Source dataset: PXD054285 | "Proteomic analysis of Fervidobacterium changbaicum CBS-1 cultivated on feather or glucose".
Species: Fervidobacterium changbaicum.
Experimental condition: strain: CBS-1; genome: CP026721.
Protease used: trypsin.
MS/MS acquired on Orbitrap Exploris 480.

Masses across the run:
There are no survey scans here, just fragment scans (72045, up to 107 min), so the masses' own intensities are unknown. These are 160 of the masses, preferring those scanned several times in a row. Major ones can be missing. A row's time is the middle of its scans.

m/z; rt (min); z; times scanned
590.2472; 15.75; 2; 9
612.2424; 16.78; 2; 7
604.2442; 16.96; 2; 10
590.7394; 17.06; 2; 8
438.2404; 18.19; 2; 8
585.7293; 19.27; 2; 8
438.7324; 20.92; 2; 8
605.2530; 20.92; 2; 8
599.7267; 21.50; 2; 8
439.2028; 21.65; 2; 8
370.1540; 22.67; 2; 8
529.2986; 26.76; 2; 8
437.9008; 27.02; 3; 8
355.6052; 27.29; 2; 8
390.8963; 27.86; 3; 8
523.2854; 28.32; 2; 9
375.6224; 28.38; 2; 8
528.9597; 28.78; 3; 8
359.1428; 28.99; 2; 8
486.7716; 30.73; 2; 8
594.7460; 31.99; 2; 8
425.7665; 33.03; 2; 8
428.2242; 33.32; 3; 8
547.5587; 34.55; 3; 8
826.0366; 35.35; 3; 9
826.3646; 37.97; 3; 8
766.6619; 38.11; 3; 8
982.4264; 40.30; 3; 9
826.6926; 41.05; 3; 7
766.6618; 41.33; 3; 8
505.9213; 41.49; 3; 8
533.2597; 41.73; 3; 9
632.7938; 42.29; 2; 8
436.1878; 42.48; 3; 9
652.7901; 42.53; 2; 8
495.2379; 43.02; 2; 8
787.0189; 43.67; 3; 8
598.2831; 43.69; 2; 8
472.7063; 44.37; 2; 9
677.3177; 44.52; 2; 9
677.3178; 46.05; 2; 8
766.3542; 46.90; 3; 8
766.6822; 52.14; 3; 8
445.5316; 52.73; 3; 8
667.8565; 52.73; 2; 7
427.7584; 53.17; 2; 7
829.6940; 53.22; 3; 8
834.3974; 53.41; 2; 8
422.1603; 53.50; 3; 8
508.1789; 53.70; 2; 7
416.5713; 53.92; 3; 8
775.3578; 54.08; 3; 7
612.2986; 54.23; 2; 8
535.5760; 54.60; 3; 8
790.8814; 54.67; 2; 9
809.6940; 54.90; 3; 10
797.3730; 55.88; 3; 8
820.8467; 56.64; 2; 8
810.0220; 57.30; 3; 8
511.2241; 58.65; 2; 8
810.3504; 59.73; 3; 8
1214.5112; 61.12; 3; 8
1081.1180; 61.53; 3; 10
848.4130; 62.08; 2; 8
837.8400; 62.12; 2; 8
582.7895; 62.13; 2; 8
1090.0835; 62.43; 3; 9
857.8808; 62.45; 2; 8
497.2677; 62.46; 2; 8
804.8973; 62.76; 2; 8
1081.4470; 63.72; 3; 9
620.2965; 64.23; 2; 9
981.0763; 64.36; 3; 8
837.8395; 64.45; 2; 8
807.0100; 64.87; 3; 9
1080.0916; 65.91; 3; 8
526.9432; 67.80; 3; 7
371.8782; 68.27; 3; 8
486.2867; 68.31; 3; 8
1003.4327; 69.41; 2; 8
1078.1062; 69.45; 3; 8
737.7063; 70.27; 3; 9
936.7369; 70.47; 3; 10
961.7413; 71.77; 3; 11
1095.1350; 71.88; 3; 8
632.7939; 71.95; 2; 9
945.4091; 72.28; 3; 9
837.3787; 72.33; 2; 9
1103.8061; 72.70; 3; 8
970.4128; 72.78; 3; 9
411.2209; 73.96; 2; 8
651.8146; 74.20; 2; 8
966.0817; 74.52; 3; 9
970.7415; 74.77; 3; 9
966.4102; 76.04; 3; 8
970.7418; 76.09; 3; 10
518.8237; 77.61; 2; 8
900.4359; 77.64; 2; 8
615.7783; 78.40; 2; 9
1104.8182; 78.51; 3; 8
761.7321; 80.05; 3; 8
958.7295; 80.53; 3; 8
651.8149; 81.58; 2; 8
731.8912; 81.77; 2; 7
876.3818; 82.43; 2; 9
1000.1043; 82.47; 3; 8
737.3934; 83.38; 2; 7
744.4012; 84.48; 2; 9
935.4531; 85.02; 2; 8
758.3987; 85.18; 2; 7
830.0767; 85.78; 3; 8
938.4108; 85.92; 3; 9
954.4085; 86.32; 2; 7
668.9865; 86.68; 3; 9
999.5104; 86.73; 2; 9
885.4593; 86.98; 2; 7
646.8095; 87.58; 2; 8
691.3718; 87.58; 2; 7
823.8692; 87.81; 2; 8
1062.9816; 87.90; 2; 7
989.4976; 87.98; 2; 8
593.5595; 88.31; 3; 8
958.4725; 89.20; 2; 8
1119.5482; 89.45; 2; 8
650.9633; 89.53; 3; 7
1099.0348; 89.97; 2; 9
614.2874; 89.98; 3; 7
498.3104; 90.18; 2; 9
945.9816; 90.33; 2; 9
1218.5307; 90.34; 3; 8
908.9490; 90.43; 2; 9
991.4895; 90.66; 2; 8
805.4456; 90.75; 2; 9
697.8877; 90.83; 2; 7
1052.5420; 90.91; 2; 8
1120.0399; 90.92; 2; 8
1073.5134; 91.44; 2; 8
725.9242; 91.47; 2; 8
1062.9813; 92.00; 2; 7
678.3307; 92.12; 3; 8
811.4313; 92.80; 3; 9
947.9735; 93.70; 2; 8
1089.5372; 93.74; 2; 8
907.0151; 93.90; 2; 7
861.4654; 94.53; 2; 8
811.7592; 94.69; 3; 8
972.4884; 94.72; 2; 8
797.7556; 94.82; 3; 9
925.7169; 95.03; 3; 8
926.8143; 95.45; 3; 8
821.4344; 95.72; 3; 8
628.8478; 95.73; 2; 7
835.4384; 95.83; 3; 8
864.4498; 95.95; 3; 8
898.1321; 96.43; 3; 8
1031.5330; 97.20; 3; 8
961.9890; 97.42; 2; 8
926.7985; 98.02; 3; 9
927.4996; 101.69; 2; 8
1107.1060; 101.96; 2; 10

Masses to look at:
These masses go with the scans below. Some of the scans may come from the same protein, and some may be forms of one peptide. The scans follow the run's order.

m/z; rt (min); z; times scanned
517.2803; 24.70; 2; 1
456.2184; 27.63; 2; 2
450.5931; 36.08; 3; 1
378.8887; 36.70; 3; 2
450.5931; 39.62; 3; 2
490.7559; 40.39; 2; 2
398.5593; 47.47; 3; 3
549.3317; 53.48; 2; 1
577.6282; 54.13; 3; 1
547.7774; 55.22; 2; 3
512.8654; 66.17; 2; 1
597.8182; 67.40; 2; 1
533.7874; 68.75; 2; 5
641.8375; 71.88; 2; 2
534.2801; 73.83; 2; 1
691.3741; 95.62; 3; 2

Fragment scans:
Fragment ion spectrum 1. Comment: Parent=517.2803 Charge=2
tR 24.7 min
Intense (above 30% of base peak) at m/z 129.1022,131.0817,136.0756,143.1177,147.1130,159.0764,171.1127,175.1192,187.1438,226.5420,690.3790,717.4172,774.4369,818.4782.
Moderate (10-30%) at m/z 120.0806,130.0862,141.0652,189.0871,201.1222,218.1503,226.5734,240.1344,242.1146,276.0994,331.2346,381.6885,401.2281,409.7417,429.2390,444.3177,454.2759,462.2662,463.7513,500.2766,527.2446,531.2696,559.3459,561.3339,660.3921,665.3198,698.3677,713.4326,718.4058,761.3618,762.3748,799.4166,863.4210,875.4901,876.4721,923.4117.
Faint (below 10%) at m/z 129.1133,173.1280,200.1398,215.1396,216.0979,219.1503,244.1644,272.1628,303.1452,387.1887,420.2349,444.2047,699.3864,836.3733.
Leading candidate: ASTGGTDIIAK - secure
Protein: YitT family protein (CBS1_09680, A0ABX5QU90)
Fragment assignments: 129.1022 [y1-H2O], 130.0862 [y1-NH3], 131.0817 [a2], 141.0652 [b2-H2O], 147.1130 [y1], 159.0764 [b2], 200.1398 [y2-H2O], 201.1222 [y2-NH3], 216.0979 [int(TGG)], 218.1503 [y2], 242.1146 [b3-H2O], 331.2346 [y3], 387.1887 [int(GTDI)], 429.2390 [y9-H2O^2+], 444.3177 [y4], 559.3459 [y5], 660.3921 [y6], 717.4172 [y7], 774.4369 [y8], 875.4901 [y9]

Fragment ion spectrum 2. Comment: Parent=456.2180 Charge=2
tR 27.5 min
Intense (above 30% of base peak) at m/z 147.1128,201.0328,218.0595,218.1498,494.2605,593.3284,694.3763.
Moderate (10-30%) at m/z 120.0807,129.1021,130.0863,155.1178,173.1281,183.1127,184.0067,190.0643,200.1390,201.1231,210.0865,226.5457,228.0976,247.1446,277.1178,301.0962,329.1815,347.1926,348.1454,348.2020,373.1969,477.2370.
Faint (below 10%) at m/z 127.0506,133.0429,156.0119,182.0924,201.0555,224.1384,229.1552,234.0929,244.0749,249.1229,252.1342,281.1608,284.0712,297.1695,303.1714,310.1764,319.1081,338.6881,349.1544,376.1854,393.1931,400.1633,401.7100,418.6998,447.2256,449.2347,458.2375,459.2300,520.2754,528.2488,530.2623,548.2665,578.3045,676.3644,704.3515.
Leading candidate: GC[+57.0215]TVFEAK - secure
Protein: YitT family protein (CBS1_09680, A0ABX5QU90)
Fragment assignments: 120.0807 [imm. F], 129.1021 [y1-H2O], 130.0863 [y1-NH3], 133.0429 [imm. C(cam)], 147.1128 [y1], 190.0643 [a2], 200.1390 [y2-H2O], 201.1231 [y2-NH3], 218.0595 [b2], 218.1498 [y2], 247.1446 [int(VF)], 249.1229 [int(FE-CO)], 277.1178 [int(FE)], 297.1695 [y5^2+], 301.0962 [b3-H2O], 319.1081 [b3], 329.1815 [y3-H2O], 338.6881 [y6-H2O^2+], 347.1926 [y3], 376.1854 [int(VFE)], 400.1633 [b4-H2O], 418.6998 [y7-H2O^2+], 447.2256 [int(VFEA)], 477.2370 [y4-NH3], 494.2605 [y4], 593.3284 [y5], 676.3644 [y6-H2O], 694.3763 [y6]

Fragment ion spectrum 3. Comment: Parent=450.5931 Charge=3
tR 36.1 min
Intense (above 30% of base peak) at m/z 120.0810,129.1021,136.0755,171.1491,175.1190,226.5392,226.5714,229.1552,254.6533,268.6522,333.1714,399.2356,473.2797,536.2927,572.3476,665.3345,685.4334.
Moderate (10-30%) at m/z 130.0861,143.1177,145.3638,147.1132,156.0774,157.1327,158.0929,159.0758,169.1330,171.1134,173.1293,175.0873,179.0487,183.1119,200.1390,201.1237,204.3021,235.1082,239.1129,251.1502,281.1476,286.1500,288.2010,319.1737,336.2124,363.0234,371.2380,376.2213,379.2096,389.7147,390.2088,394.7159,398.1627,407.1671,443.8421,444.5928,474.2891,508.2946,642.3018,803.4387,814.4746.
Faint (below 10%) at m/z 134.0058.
Leading candidate: RELHELVNAIR - secure
Protein: YitT family protein (CBS1_09680, A0ABX5QU90)
Fragment assignments: 158.0929 [y1-NH3], 175.1190 [y1], 268.6522 [b4^2+], 286.1500 [b2], 288.2010 [y2], 333.1714 [b5^2+], 371.2380 [a3], 389.7147 [b6^2+], 399.2356 [b3], 444.5928 [precursor-H2O^3+], 473.2797 [y4], 508.2946 [a4], 536.2927 [b4], 572.3476 [y5], 665.3345 [b5], 685.4334 [y6], 814.4746 [y7]

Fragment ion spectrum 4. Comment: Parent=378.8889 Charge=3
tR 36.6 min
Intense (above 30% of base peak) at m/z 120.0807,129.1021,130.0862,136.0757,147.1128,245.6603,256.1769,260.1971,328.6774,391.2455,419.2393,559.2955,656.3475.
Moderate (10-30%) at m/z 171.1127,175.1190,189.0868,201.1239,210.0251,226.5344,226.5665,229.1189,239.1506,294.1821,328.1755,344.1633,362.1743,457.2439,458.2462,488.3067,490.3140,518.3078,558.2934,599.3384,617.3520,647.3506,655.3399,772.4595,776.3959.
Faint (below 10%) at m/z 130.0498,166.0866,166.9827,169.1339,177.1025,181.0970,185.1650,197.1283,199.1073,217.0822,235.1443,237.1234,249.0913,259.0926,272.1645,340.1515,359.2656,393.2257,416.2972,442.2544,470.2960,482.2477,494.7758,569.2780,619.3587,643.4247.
Leading candidate: VRYVEEVIK - secure
Protein: MarR family transcriptional regulator (CBS1_02130, A0ABX5QQG9)
Fragment assignments: 120.0807 [b2-NH3^2+], 129.1021 [y1-H2O], 130.0862 [y1-NH3], 136.0757 [imm. Y], 147.1128 [y1], 201.1239 [int(VE-CO)], 229.1189 [int(VE)], 239.1506 [b2-NH3], 256.1769 [b2], 259.0926 [int(EE)], 260.1971 [y2], 359.2656 [y3], 391.2455 [a3], 419.2393 [b3], 470.2960 [y4-H2O], 488.3067 [y4], 490.3140 [a4], 494.7758 [b8^2+], 518.3078 [b4], 599.3384 [y5-H2O], 617.3520 [y5], 619.3587 [a5], 647.3506 [b5], 776.3959 [b6]

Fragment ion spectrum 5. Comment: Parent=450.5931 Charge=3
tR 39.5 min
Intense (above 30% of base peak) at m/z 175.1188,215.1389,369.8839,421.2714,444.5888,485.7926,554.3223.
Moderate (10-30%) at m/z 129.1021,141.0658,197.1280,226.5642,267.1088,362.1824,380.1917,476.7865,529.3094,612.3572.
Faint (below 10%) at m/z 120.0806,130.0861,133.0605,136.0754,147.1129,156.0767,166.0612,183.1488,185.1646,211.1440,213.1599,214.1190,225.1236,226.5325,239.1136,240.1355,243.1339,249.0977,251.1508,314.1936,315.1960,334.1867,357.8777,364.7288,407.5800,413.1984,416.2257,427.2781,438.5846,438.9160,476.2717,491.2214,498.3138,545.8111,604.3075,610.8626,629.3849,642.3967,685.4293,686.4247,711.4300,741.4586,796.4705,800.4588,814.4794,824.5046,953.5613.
Leading candidate: ELHELVNAIRR - secure
Protein: YitT family protein (CBS1_09680, A0ABX5QU90)
Fragment assignments: 175.1188 [y1], 185.1646 [int(LV-CO)], 213.1599 [int(LV)], 214.1190 [int(VN)], 215.1389 [a2], 225.1236 [b2-H2O], 239.1136 [int(HE-CO)], 243.1339 [b2], 249.0977 [int(HE-H2O)], 251.1508 [int(LH)], 267.1088 [int(HE)], 314.1936 [y2-NH3], 315.1960 [y5^2+], 362.1824 [b3-H2O], 364.7288 [y6^2+], 369.8839 [y9^3+], 380.1917 [b3], 407.5800 [y10^3+], 421.2714 [y7^2+], 427.2781 [y3-NH3], 444.5888 [precursor-H2O^3+], 476.7865 [y8-H2O^2+], 485.7926 [y8^2+], 491.2214 [b4-H2O], 498.3138 [y4-NH3], 545.8111 [y9-NH3^2+], 554.3223 [y9^2+], 604.3075 [b5-H2O], 610.8626 [y10^2+], 612.3572 [y5-NH3], 629.3849 [y5], 711.4300 [y6-NH3], 824.5046 [y7-NH3], 953.5613 [y8-NH3]

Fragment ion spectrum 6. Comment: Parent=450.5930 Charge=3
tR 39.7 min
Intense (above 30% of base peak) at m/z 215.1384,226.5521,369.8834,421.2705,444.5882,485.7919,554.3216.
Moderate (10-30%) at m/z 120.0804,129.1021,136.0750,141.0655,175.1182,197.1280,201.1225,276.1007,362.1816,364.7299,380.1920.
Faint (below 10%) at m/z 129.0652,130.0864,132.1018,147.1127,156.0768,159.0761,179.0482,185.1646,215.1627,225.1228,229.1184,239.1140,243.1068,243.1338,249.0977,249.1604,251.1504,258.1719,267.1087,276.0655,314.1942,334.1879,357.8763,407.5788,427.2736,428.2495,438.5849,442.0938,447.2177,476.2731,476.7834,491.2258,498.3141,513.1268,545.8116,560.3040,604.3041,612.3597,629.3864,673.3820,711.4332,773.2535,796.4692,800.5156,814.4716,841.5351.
The same precursor as scan 5 and at about the same time. Shared peaks include that scan's y1, y5, y6^2+, y7^2+, y8^2+, y9^2+, y9^3+ and y10^3+.
Leading candidate: ELHELVNAIRR - secure
Protein: YitT family protein (CBS1_09680, A0ABX5QU90)
Fragment assignments: 175.1182 [y1], 215.1384 [a2], 225.1228 [b2-H2O], 239.1140 [int(HE-CO)], 243.1338 [b2], 249.0977 [int(HE-H2O)], 251.1504 [int(LH)], 258.1719 [y4^2+], 267.1087 [int(HE)], 314.1942 [y2-NH3], 362.1816 [b3-H2O], 364.7299 [y6^2+], 369.8834 [y9^3+], 380.1920 [b3], 407.5788 [y10^3+], 421.2705 [y7^2+], 427.2736 [y3-NH3], 444.5882 [precursor-H2O^3+], 476.7834 [y8-H2O^2+], 485.7919 [y8^2+], 491.2258 [b4-H2O], 498.3141 [y4-NH3], 545.8116 [y9-NH3^2+], 554.3216 [y9^2+], 604.3041 [b5-H2O], 612.3597 [y5-NH3], 629.3864 [y5], 841.5351 [y7]

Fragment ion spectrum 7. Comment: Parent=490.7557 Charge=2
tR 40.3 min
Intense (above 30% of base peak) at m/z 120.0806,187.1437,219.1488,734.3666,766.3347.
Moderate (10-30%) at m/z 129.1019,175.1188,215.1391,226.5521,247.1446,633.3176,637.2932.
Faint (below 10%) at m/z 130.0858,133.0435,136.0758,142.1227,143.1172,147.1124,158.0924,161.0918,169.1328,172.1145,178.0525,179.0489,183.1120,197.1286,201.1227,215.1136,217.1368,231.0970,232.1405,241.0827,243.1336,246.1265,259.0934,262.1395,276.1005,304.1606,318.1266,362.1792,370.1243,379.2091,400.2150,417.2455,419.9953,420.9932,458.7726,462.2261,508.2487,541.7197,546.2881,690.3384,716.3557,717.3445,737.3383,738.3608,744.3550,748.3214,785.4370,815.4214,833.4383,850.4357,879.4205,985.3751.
Leading candidate: FVTSELER - secure
Protein: YitT family protein (CBS1_09680, A0ABX5QU90)
Fragment assignments: 120.0806 [imm. F], 158.0924 [y1-NH3], 175.1188 [y1], 183.1120 [int(VT-H2O)], 201.1227 [int(VT)], 215.1391 [int(EL-CO)], 219.1488 [a2], 243.1336 [int(EL)], 247.1446 [b2], 304.1606 [y2], 318.1266 [int(TSE)], 400.2150 [y3-NH3], 417.2455 [y3], 546.2881 [y4], 633.3176 [y5], 716.3557 [y6-H2O], 717.3445 [y6-NH3], 734.3666 [y6], 815.4214 [y7-H2O], 833.4383 [y7]

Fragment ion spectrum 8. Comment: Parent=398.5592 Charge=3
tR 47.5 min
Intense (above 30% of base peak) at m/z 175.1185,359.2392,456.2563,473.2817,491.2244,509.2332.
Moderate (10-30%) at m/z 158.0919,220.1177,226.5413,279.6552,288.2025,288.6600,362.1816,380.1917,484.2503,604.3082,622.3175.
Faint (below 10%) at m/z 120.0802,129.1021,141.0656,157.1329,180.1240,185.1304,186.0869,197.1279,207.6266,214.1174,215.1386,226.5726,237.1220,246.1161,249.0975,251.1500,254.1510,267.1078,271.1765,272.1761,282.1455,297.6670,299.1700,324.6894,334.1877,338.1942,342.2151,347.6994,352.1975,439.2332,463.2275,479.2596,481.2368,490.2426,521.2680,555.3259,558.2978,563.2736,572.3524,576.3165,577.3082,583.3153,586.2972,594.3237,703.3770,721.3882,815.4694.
Compared with scan 6, this peptide measures about 156.10 Da lighter. Recurring here: scan 6's b3 and y1. Moved by the same mass, divided by the ion's charge: that scan's y4^2+ to 180.1240 (y3^2+ here), y5 to 473.2817 (y4 here).
Leading candidate: ELHELVNAIR - probable
Protein: YitT family protein (CBS1_09680, A0ABX5QU90)
Fragment assignments: 158.0919 [y1-NH3], 175.1185 [y1], 180.1240 [y3^2+], 186.0869 [int(NA)], 214.1174 [int(VN)], 215.1386 [a2], 246.1161 [b4-H2O^2+], 249.0975 [int(HE-H2O)], 251.1500 [int(LH)], 267.1078 [int(HE)], 271.1765 [y2-NH3], 288.2025 [y2], 299.1700 [int(NAI)], 342.2151 [y3-NH3], 352.1975 [a3], 359.2392 [y3], 362.1816 [b3-H2O], 380.1917 [b3], 456.2563 [y4-NH3], 473.2817 [y4], 479.2596 [int(HELV)], 481.2368 [a4], 491.2244 [b4-H2O], 509.2332 [b4], 555.3259 [y5-NH3], 572.3524 [y5], 594.3237 [a5], 604.3082 [b5-H2O], 622.3175 [b5], 703.3770 [b6-H2O], 721.3882 [b6]

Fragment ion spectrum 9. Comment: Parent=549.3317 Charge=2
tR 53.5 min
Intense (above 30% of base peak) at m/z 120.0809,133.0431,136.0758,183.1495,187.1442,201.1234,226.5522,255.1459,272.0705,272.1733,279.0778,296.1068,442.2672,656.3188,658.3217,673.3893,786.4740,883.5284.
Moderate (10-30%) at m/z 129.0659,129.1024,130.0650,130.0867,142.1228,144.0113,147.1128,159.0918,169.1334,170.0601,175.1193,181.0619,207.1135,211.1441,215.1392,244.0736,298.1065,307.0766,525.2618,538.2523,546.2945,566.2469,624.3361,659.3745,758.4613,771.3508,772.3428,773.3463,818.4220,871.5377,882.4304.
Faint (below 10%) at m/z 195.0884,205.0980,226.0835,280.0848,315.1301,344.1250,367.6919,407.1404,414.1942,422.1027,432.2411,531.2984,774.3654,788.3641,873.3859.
Leading candidate: ITPLGEQVIK - favoured
Protein: MarR family transcriptional regulator (CBS1_02130, A0ABX5QQG9), if the peptide is right
Fragment assignments: 129.1024 [y1-H2O], 130.0867 [y1-NH3], 147.1128 [y1], 187.1442 [a2], 215.1392 [b2], 315.1301 [int(GEQ)], 442.2672 [y8^2+], 624.3361 [int(PLGEQV)], 673.3893 [y6], 786.4740 [y7], 883.5284 [y8]

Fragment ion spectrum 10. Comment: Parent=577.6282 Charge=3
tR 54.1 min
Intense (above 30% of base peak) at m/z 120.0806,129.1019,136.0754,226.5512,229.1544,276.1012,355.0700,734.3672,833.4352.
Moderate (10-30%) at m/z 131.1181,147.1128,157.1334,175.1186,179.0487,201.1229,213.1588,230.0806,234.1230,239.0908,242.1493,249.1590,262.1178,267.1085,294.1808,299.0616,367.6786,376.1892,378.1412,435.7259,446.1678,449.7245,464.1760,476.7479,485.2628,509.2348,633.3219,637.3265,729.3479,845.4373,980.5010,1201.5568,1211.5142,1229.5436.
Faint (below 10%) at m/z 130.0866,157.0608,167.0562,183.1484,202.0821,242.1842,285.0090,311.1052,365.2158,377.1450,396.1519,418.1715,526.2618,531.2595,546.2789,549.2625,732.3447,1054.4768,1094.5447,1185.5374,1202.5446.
Compared with scan 7, the neutral mass is about 750.37 Da heavier. Shared peaks include scan 7's y1, y5, y6 and y7.
Leading candidate: HEEIKNFVTSELER - secure
Protein: YitT family protein (CBS1_09680, A0ABX5QU90)
Fragment assignments: 120.0806 [imm. F], 175.1186 [y1], 267.1085 [b2], 367.6786 [b6-NH3^2+], 376.1892 [b6^2+], 378.1412 [b3-H2O], 396.1519 [b3], 449.7245 [b7^2+], 509.2348 [b4], 633.3219 [y5], 637.3265 [b5], 734.3672 [y6], 833.4352 [y7], 980.5010 [y8], 1094.5447 [y9]

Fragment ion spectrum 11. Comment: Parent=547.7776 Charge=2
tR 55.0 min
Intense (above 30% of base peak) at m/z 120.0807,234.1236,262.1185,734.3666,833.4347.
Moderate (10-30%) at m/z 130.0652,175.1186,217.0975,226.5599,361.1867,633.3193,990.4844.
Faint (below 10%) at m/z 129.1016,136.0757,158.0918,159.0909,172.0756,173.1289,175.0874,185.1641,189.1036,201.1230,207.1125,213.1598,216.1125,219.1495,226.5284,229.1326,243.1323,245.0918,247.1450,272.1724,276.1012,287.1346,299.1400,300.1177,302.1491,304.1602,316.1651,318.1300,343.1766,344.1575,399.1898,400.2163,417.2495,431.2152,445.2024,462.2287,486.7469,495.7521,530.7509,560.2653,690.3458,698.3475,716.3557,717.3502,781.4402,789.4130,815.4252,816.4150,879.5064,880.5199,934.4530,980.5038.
Compared with scan 7, the neutral mass is about 114.04 Da heavier. The peaks in common include that scan's y1, y2, y3, y5, y6 and y7. Moved by the same mass: scan 7's b2 to 361.1867 (b3 here).
Leading candidate: NFVTSELER - secure
Protein: YitT family protein (CBS1_09680, A0ABX5QU90)
Fragment assignments: 120.0807 [imm. F], 158.0918 [y1-NH3], 173.1289 [int(VT-CO)], 175.1186 [y1], 201.1230 [int(VT)], 219.1495 [int(FV-CO)], 234.1236 [a2], 243.1323 [int(EL)], 245.0918 [b2-NH3], 247.1450 [int(FV)], 262.1185 [b2], 287.1346 [y2-NH3], 300.1177 [int(TSE-H2O)], 304.1602 [y2], 318.1300 [int(TSE)], 343.1766 [b3-H2O], 344.1575 [b3-NH3], 361.1867 [b3], 400.2163 [y3-NH3], 417.2495 [y3], 431.2152 [int(TSEL)], 445.2024 [b4-NH3], 633.3193 [y5], 716.3557 [y6-H2O], 734.3666 [y6], 815.4252 [y7-H2O], 816.4150 [y7-NH3], 833.4347 [y7], 980.5038 [y8]

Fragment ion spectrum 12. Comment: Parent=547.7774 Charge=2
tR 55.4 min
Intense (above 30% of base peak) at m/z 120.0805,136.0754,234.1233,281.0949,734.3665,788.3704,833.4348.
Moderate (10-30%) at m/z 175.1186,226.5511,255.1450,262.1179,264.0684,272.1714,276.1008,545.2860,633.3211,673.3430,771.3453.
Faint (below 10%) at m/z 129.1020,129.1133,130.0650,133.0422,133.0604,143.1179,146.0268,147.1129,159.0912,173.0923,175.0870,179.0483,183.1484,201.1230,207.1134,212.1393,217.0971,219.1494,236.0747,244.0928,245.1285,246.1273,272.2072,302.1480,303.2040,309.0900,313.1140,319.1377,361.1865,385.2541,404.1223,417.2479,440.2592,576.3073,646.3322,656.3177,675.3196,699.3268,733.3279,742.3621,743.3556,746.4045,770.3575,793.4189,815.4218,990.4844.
Same precursor as scan 11 and at about the same time. Recurring here: that scan's b2, b3, y1, y3, y5, y6 and y7.
Leading candidate: NFVTSELER - secure
Protein: YitT family protein (CBS1_09680, A0ABX5QU90)
Fragment assignments: 120.0805 [imm. F], 129.1133 [imm. R], 175.1186 [y1], 234.1233 [a2], 262.1179 [b2], 361.1865 [b3], 417.2479 [y3], 633.3211 [y5], 734.3665 [y6], 815.4218 [y7-H2O], 833.4348 [y7]

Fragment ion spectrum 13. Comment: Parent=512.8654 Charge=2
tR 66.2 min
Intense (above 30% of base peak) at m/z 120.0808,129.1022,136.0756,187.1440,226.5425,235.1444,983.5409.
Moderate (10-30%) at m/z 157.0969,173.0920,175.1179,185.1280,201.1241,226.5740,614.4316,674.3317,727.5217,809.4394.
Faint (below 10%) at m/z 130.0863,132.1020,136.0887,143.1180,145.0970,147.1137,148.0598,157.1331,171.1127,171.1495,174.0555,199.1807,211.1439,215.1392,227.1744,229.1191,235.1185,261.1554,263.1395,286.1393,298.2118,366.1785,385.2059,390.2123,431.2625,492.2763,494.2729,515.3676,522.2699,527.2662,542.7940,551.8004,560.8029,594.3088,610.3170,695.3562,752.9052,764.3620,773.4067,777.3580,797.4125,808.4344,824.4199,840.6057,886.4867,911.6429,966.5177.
Leading candidate: IALLVVLKR - probable
Protein: YitT family protein (CBS1_09680, A0ABX5QU90)
Fragment assignments: 157.1331 [a2], 175.1179 [y1], 185.1280 [b2], 298.2118 [b3], 515.3676 [y4], 614.4316 [y5], 727.5217 [y6], 840.6057 [y7], 911.6429 [y8]

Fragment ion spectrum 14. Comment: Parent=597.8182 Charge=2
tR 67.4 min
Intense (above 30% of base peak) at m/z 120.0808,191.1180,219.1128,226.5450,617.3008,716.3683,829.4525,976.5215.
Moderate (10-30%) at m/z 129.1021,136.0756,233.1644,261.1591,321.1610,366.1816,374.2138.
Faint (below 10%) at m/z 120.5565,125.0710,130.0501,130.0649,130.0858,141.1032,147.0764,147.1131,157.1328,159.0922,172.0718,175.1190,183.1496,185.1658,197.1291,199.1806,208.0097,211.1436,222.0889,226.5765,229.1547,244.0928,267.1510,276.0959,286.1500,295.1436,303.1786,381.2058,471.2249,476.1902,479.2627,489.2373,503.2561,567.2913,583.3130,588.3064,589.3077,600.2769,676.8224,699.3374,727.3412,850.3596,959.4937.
Leading candidate: AFFLVNEARQ - secure
Protein: YitT family protein (CBS1_09680, A0ABX5QU90)
Fragment assignments: 120.0808 [imm. F], 130.0501 [y1-NH3], 147.0764 [y1], 191.1180 [a2], 219.1128 [b2], 233.1644 [int(FL-CO)], 244.0928 [int(NE)], 261.1591 [int(FL)], 267.1510 [int(FF-CO)], 286.1500 [y2-NH3], 295.1436 [int(FF)], 303.1786 [y2], 366.1816 [b3], 374.2138 [y3], 479.2627 [b4], 503.2561 [y4], 589.3077 [precursor-NH3^2+], 600.2769 [y5-NH3], 617.3008 [y5], 699.3374 [y6-NH3], 716.3683 [y6], 829.4525 [y7], 959.4937 [y8-NH3], 976.5215 [y8]

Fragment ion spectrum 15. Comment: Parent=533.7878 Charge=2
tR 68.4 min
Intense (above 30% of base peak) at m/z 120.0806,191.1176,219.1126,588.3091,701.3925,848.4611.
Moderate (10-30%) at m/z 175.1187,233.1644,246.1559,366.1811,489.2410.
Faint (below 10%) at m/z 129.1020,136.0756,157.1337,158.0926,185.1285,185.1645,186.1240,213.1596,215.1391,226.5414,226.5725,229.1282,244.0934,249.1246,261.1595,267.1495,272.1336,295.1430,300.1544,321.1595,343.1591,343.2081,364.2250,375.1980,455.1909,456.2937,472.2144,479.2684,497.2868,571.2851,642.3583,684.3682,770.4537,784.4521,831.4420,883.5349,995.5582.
Relative to scan 14, the neutral mass is about 128.06 Da lighter. The peaks in common include scan 14's b2, b3 and b4. Moved by the same mass: scan 14's y2 to 175.1187 (y1 here), y3 to 246.1559 (y2 here), y4 to 375.1980 (y3 here), y5 to 489.2410 (y4 here), y6 to 588.3091 (y5 here).
Leading candidate: AFFLVNEAR - secure
Protein: YitT family protein (CBS1_09680, A0ABX5QU90)
Fragment assignments: 120.0806 [imm. F], 158.0926 [y1-NH3], 175.1187 [y1], 185.1645 [int(LV-CO)], 191.1176 [a2], 213.1596 [int(LV)], 219.1126 [b2], 229.1282 [y2-NH3], 233.1644 [int(FL-CO)], 244.0934 [int(NE)], 246.1559 [y2], 261.1595 [int(FL)], 267.1495 [int(FF-CO)], 295.1430 [int(FF)], 343.1591 [int(VNE)], 366.1811 [b3], 375.1980 [y3], 472.2144 [y4-NH3], 479.2684 [b4], 489.2410 [y4], 571.2851 [y5-NH3], 588.3091 [y5], 684.3682 [y6-NH3], 701.3925 [y6], 831.4420 [y7-NH3], 848.4611 [y7]

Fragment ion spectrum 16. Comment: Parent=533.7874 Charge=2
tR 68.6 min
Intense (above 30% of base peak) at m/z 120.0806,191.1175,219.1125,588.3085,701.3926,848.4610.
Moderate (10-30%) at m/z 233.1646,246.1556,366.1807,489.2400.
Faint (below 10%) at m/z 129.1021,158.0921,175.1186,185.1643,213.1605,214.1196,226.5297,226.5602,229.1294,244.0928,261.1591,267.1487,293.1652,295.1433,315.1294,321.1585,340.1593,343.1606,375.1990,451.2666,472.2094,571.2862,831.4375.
Same precursor as scan 15 and at about the same time. Recurring here: that scan's b3, y1, y2, y3, y4, y5, y6 and y7.
Leading candidate: AFFLVNEAR - secure
Protein: YitT family protein (CBS1_09680, A0ABX5QU90)
Fragment assignments: 120.0806 [imm. F], 158.0921 [y1-NH3], 175.1186 [y1], 185.1643 [int(LV-CO)], 191.1175 [a2], 213.1605 [int(LV)], 214.1196 [int(VN)], 219.1125 [b2], 229.1294 [y2-NH3], 233.1646 [int(FL-CO)], 244.0928 [int(NE)], 246.1556 [y2], 261.1591 [int(FL)], 267.1487 [int(FF-CO)], 295.1433 [int(FF)], 315.1294 [int(NEA)], 343.1606 [int(VNE)], 366.1807 [b3], 375.1990 [y3], 472.2094 [y4-NH3], 489.2400 [y4], 571.2862 [y5-NH3], 588.3085 [y5], 701.3926 [y6], 831.4375 [y7-NH3], 848.4610 [y7]

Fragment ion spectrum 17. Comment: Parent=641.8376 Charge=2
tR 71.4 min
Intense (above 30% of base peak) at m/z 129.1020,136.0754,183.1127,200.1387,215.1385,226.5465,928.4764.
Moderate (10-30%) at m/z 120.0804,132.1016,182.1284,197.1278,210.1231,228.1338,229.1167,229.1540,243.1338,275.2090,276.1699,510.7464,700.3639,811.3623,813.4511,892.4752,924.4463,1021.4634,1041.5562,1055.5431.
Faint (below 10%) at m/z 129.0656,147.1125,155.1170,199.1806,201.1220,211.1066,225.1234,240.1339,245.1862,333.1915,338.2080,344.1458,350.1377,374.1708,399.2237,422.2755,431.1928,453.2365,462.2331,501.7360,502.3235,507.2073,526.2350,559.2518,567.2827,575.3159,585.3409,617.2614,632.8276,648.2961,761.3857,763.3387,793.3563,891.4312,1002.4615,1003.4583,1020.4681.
Leading candidate: QVYGEGFKEII - probable
Protein: YitT family protein (CBS1_09680, A0ABX5QU90)
Fragment assignments: 120.0804 [imm. F], 132.1016 [y1], 136.0754 [imm. Y], 200.1387 [a2], 210.1231 [b2-H2O], 211.1066 [b2-NH3], 228.1338 [b2], 245.1862 [y2], 333.1915 [int(GFK)], 374.1708 [b3-NH3], 431.1928 [b4-NH3], 462.2331 [int(EGFK)], 502.3235 [y4], 510.7464 [b9-H2O^2+], 559.2518 [b5-H2O], 567.2827 [b10-H2O^2+], 617.2614 [b6-NH3], 632.8276 [precursor-H2O^2+], 763.3387 [b7-H2O], 891.4312 [b8-H2O], 892.4752 [y8], 1020.4681 [b9-H2O], 1021.4634 [b9-NH3], 1055.5431 [y9]

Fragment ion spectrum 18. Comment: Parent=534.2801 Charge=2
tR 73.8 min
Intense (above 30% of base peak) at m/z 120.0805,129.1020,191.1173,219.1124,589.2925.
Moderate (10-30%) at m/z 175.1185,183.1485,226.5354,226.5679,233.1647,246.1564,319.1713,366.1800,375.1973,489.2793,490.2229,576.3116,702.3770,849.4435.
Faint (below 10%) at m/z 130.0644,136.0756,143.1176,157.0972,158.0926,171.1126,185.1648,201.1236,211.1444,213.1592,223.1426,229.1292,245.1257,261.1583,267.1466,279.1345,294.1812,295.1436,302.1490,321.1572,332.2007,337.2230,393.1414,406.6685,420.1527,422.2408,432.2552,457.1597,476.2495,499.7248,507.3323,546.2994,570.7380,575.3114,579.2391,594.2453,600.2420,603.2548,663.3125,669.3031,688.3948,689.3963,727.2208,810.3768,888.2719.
Compared with scan 15, this peptide measures about 0.98 Da heavier. The peaks in common include scan 15's b2, b3, y1, y2 and y3. Moved by the same mass: scan 15's y4 to 490.2229, y5 to 589.2925, y6 to 702.3770, y7 to 849.4435.
Leading candidate: AFFLVN[+0.9840]EAR - secure
Protein: YitT family protein (CBS1_09680, A0ABX5QU90)
Fragment assignments: 120.0805 [imm. F], 158.0926 [y1-NH3], 175.1185 [y1], 185.1648 [int(LV-CO)], 191.1173 [a2], 213.1592 [int(LV)], 219.1124 [b2], 229.1292 [y2-NH3], 233.1647 [int(FL-CO)], 246.1564 [y2], 261.1583 [int(FL)], 267.1466 [int(FF-CO)], 295.1436 [int(FF)], 366.1800 [b3], 375.1973 [y3], 490.2229 [y4], 589.2925 [y5], 702.3770 [y6], 849.4435 [y7]

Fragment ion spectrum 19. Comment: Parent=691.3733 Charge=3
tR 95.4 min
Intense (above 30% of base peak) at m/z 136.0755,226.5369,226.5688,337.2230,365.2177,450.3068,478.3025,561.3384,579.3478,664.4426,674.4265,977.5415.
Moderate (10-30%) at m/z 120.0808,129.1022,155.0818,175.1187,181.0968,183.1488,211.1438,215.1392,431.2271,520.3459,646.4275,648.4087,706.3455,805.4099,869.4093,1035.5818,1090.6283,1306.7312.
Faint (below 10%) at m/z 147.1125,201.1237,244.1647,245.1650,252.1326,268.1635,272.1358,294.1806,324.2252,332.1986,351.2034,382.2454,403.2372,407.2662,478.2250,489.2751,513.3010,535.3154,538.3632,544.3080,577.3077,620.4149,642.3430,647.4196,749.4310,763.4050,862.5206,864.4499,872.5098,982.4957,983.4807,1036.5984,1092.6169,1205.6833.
Leading candidate: ITLVHNALDILYEVM[+15.9949]SPK - secure
Protein: MarR family transcriptional regulator (CBS1_02130, A0ABX5QQG9)
Fragment assignments: 129.1022 [y1-H2O], 136.0755 [imm. Y], 147.1125 [y1], 215.1392 [b2], 244.1647 [y2], 489.2751 [b9^2+], 513.3010 [y5-CH4SO], 577.3077 [y5], 642.3430 [y6-CH4SO], 706.3455 [y6], 749.4310 [b7], 805.4099 [y7-CH4SO], 862.5206 [b8], 869.4093 [y7], 977.5415 [b9], 982.4957 [y8], 1090.6283 [b10]

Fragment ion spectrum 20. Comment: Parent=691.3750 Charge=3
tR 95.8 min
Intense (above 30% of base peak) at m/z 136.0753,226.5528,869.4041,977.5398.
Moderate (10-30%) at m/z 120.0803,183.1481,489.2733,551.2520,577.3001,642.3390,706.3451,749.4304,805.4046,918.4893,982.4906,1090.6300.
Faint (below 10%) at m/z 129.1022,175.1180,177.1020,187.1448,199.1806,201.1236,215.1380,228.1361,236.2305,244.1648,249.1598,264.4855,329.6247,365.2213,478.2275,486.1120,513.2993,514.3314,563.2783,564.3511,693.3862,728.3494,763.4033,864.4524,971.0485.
The same precursor as scan 19 and at about the same time. The peaks in common include that scan's b9, b9^2+, b10, y2, y5, y6, y7 and y8.
Leading candidate: ITLVHNALDILYEVM[+15.9949]SPK - secure
Protein: MarR family transcriptional regulator (CBS1_02130, A0ABX5QQG9)
Fragment assignments: 129.1022 [y1-H2O], 136.0753 [imm. Y], 187.1448 [a2], 215.1380 [b2], 244.1648 [y2], 478.2275 [y4], 489.2733 [b9^2+], 513.2993 [y5-CH4SO], 564.3511 [b5], 577.3001 [y5], 706.3451 [y6], 749.4304 [b7], 805.4046 [y7-CH4SO], 869.4041 [y7], 918.4893 [y8-CH4SO], 977.5398 [b9], 982.4906 [y8], 1090.6300 [b10]

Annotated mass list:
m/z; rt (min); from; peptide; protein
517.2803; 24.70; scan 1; ASTGGTDIIAK; YitT family protein (A0ABX5QU90)
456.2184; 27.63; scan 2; GC[+57.0215]TVFEAK; YitT family protein (A0ABX5QU90)
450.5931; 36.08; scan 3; RELHELVNAIR; YitT family protein (A0ABX5QU90)
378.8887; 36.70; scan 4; VRYVEEVIK; MarR family transcriptional regulator (A0ABX5QQG9)
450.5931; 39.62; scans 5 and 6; ELHELVNAIRR; YitT family protein (A0ABX5QU90)
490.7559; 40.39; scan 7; FVTSELER; YitT family protein (A0ABX5QU90)
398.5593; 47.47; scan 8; ELHELVNAIR; YitT family protein (A0ABX5QU90)
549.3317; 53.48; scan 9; ITPLGEQVIK (uncertain); MarR family transcriptional regulator (A0ABX5QQG9), if the peptide is right
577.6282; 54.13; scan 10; HEEIKNFVTSELER; YitT family protein (A0ABX5QU90)
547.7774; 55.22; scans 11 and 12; NFVTSELER; YitT family protein (A0ABX5QU90)
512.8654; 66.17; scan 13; IALLVVLKR; YitT family protein (A0ABX5QU90)
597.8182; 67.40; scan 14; AFFLVNEARQ; YitT family protein (A0ABX5QU90)
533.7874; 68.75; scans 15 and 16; AFFLVNEAR; YitT family protein (A0ABX5QU90)
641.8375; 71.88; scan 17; QVYGEGFKEII; YitT family protein (A0ABX5QU90)
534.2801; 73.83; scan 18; AFFLVN[+0.9840]EAR; YitT family protein (A0ABX5QU90)
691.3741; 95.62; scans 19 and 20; ITLVHNALDILYEVM[+15.9949]SPK; MarR family transcriptional regulator (A0ABX5QQG9)

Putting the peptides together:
- Scans 1, 2, 3, 5, 6, 7, 8, 10, 11, 12, 13, 14, 15, 16, 17 and 18: 12 peptides of YitT family protein (CBS1_09680, A0ABX5QU90). These scans cover residues 135-145, 213-234, 243-263 and 268-287 of its 287 residues.
- Scans 4, 19 and 20: 2 peptides of MarR family transcriptional regulator (CBS1_02130, A0ABX5QQG9). These scans cover residues 122-130 and 137-154 of its 156 residues. Scan 9 may belong here too.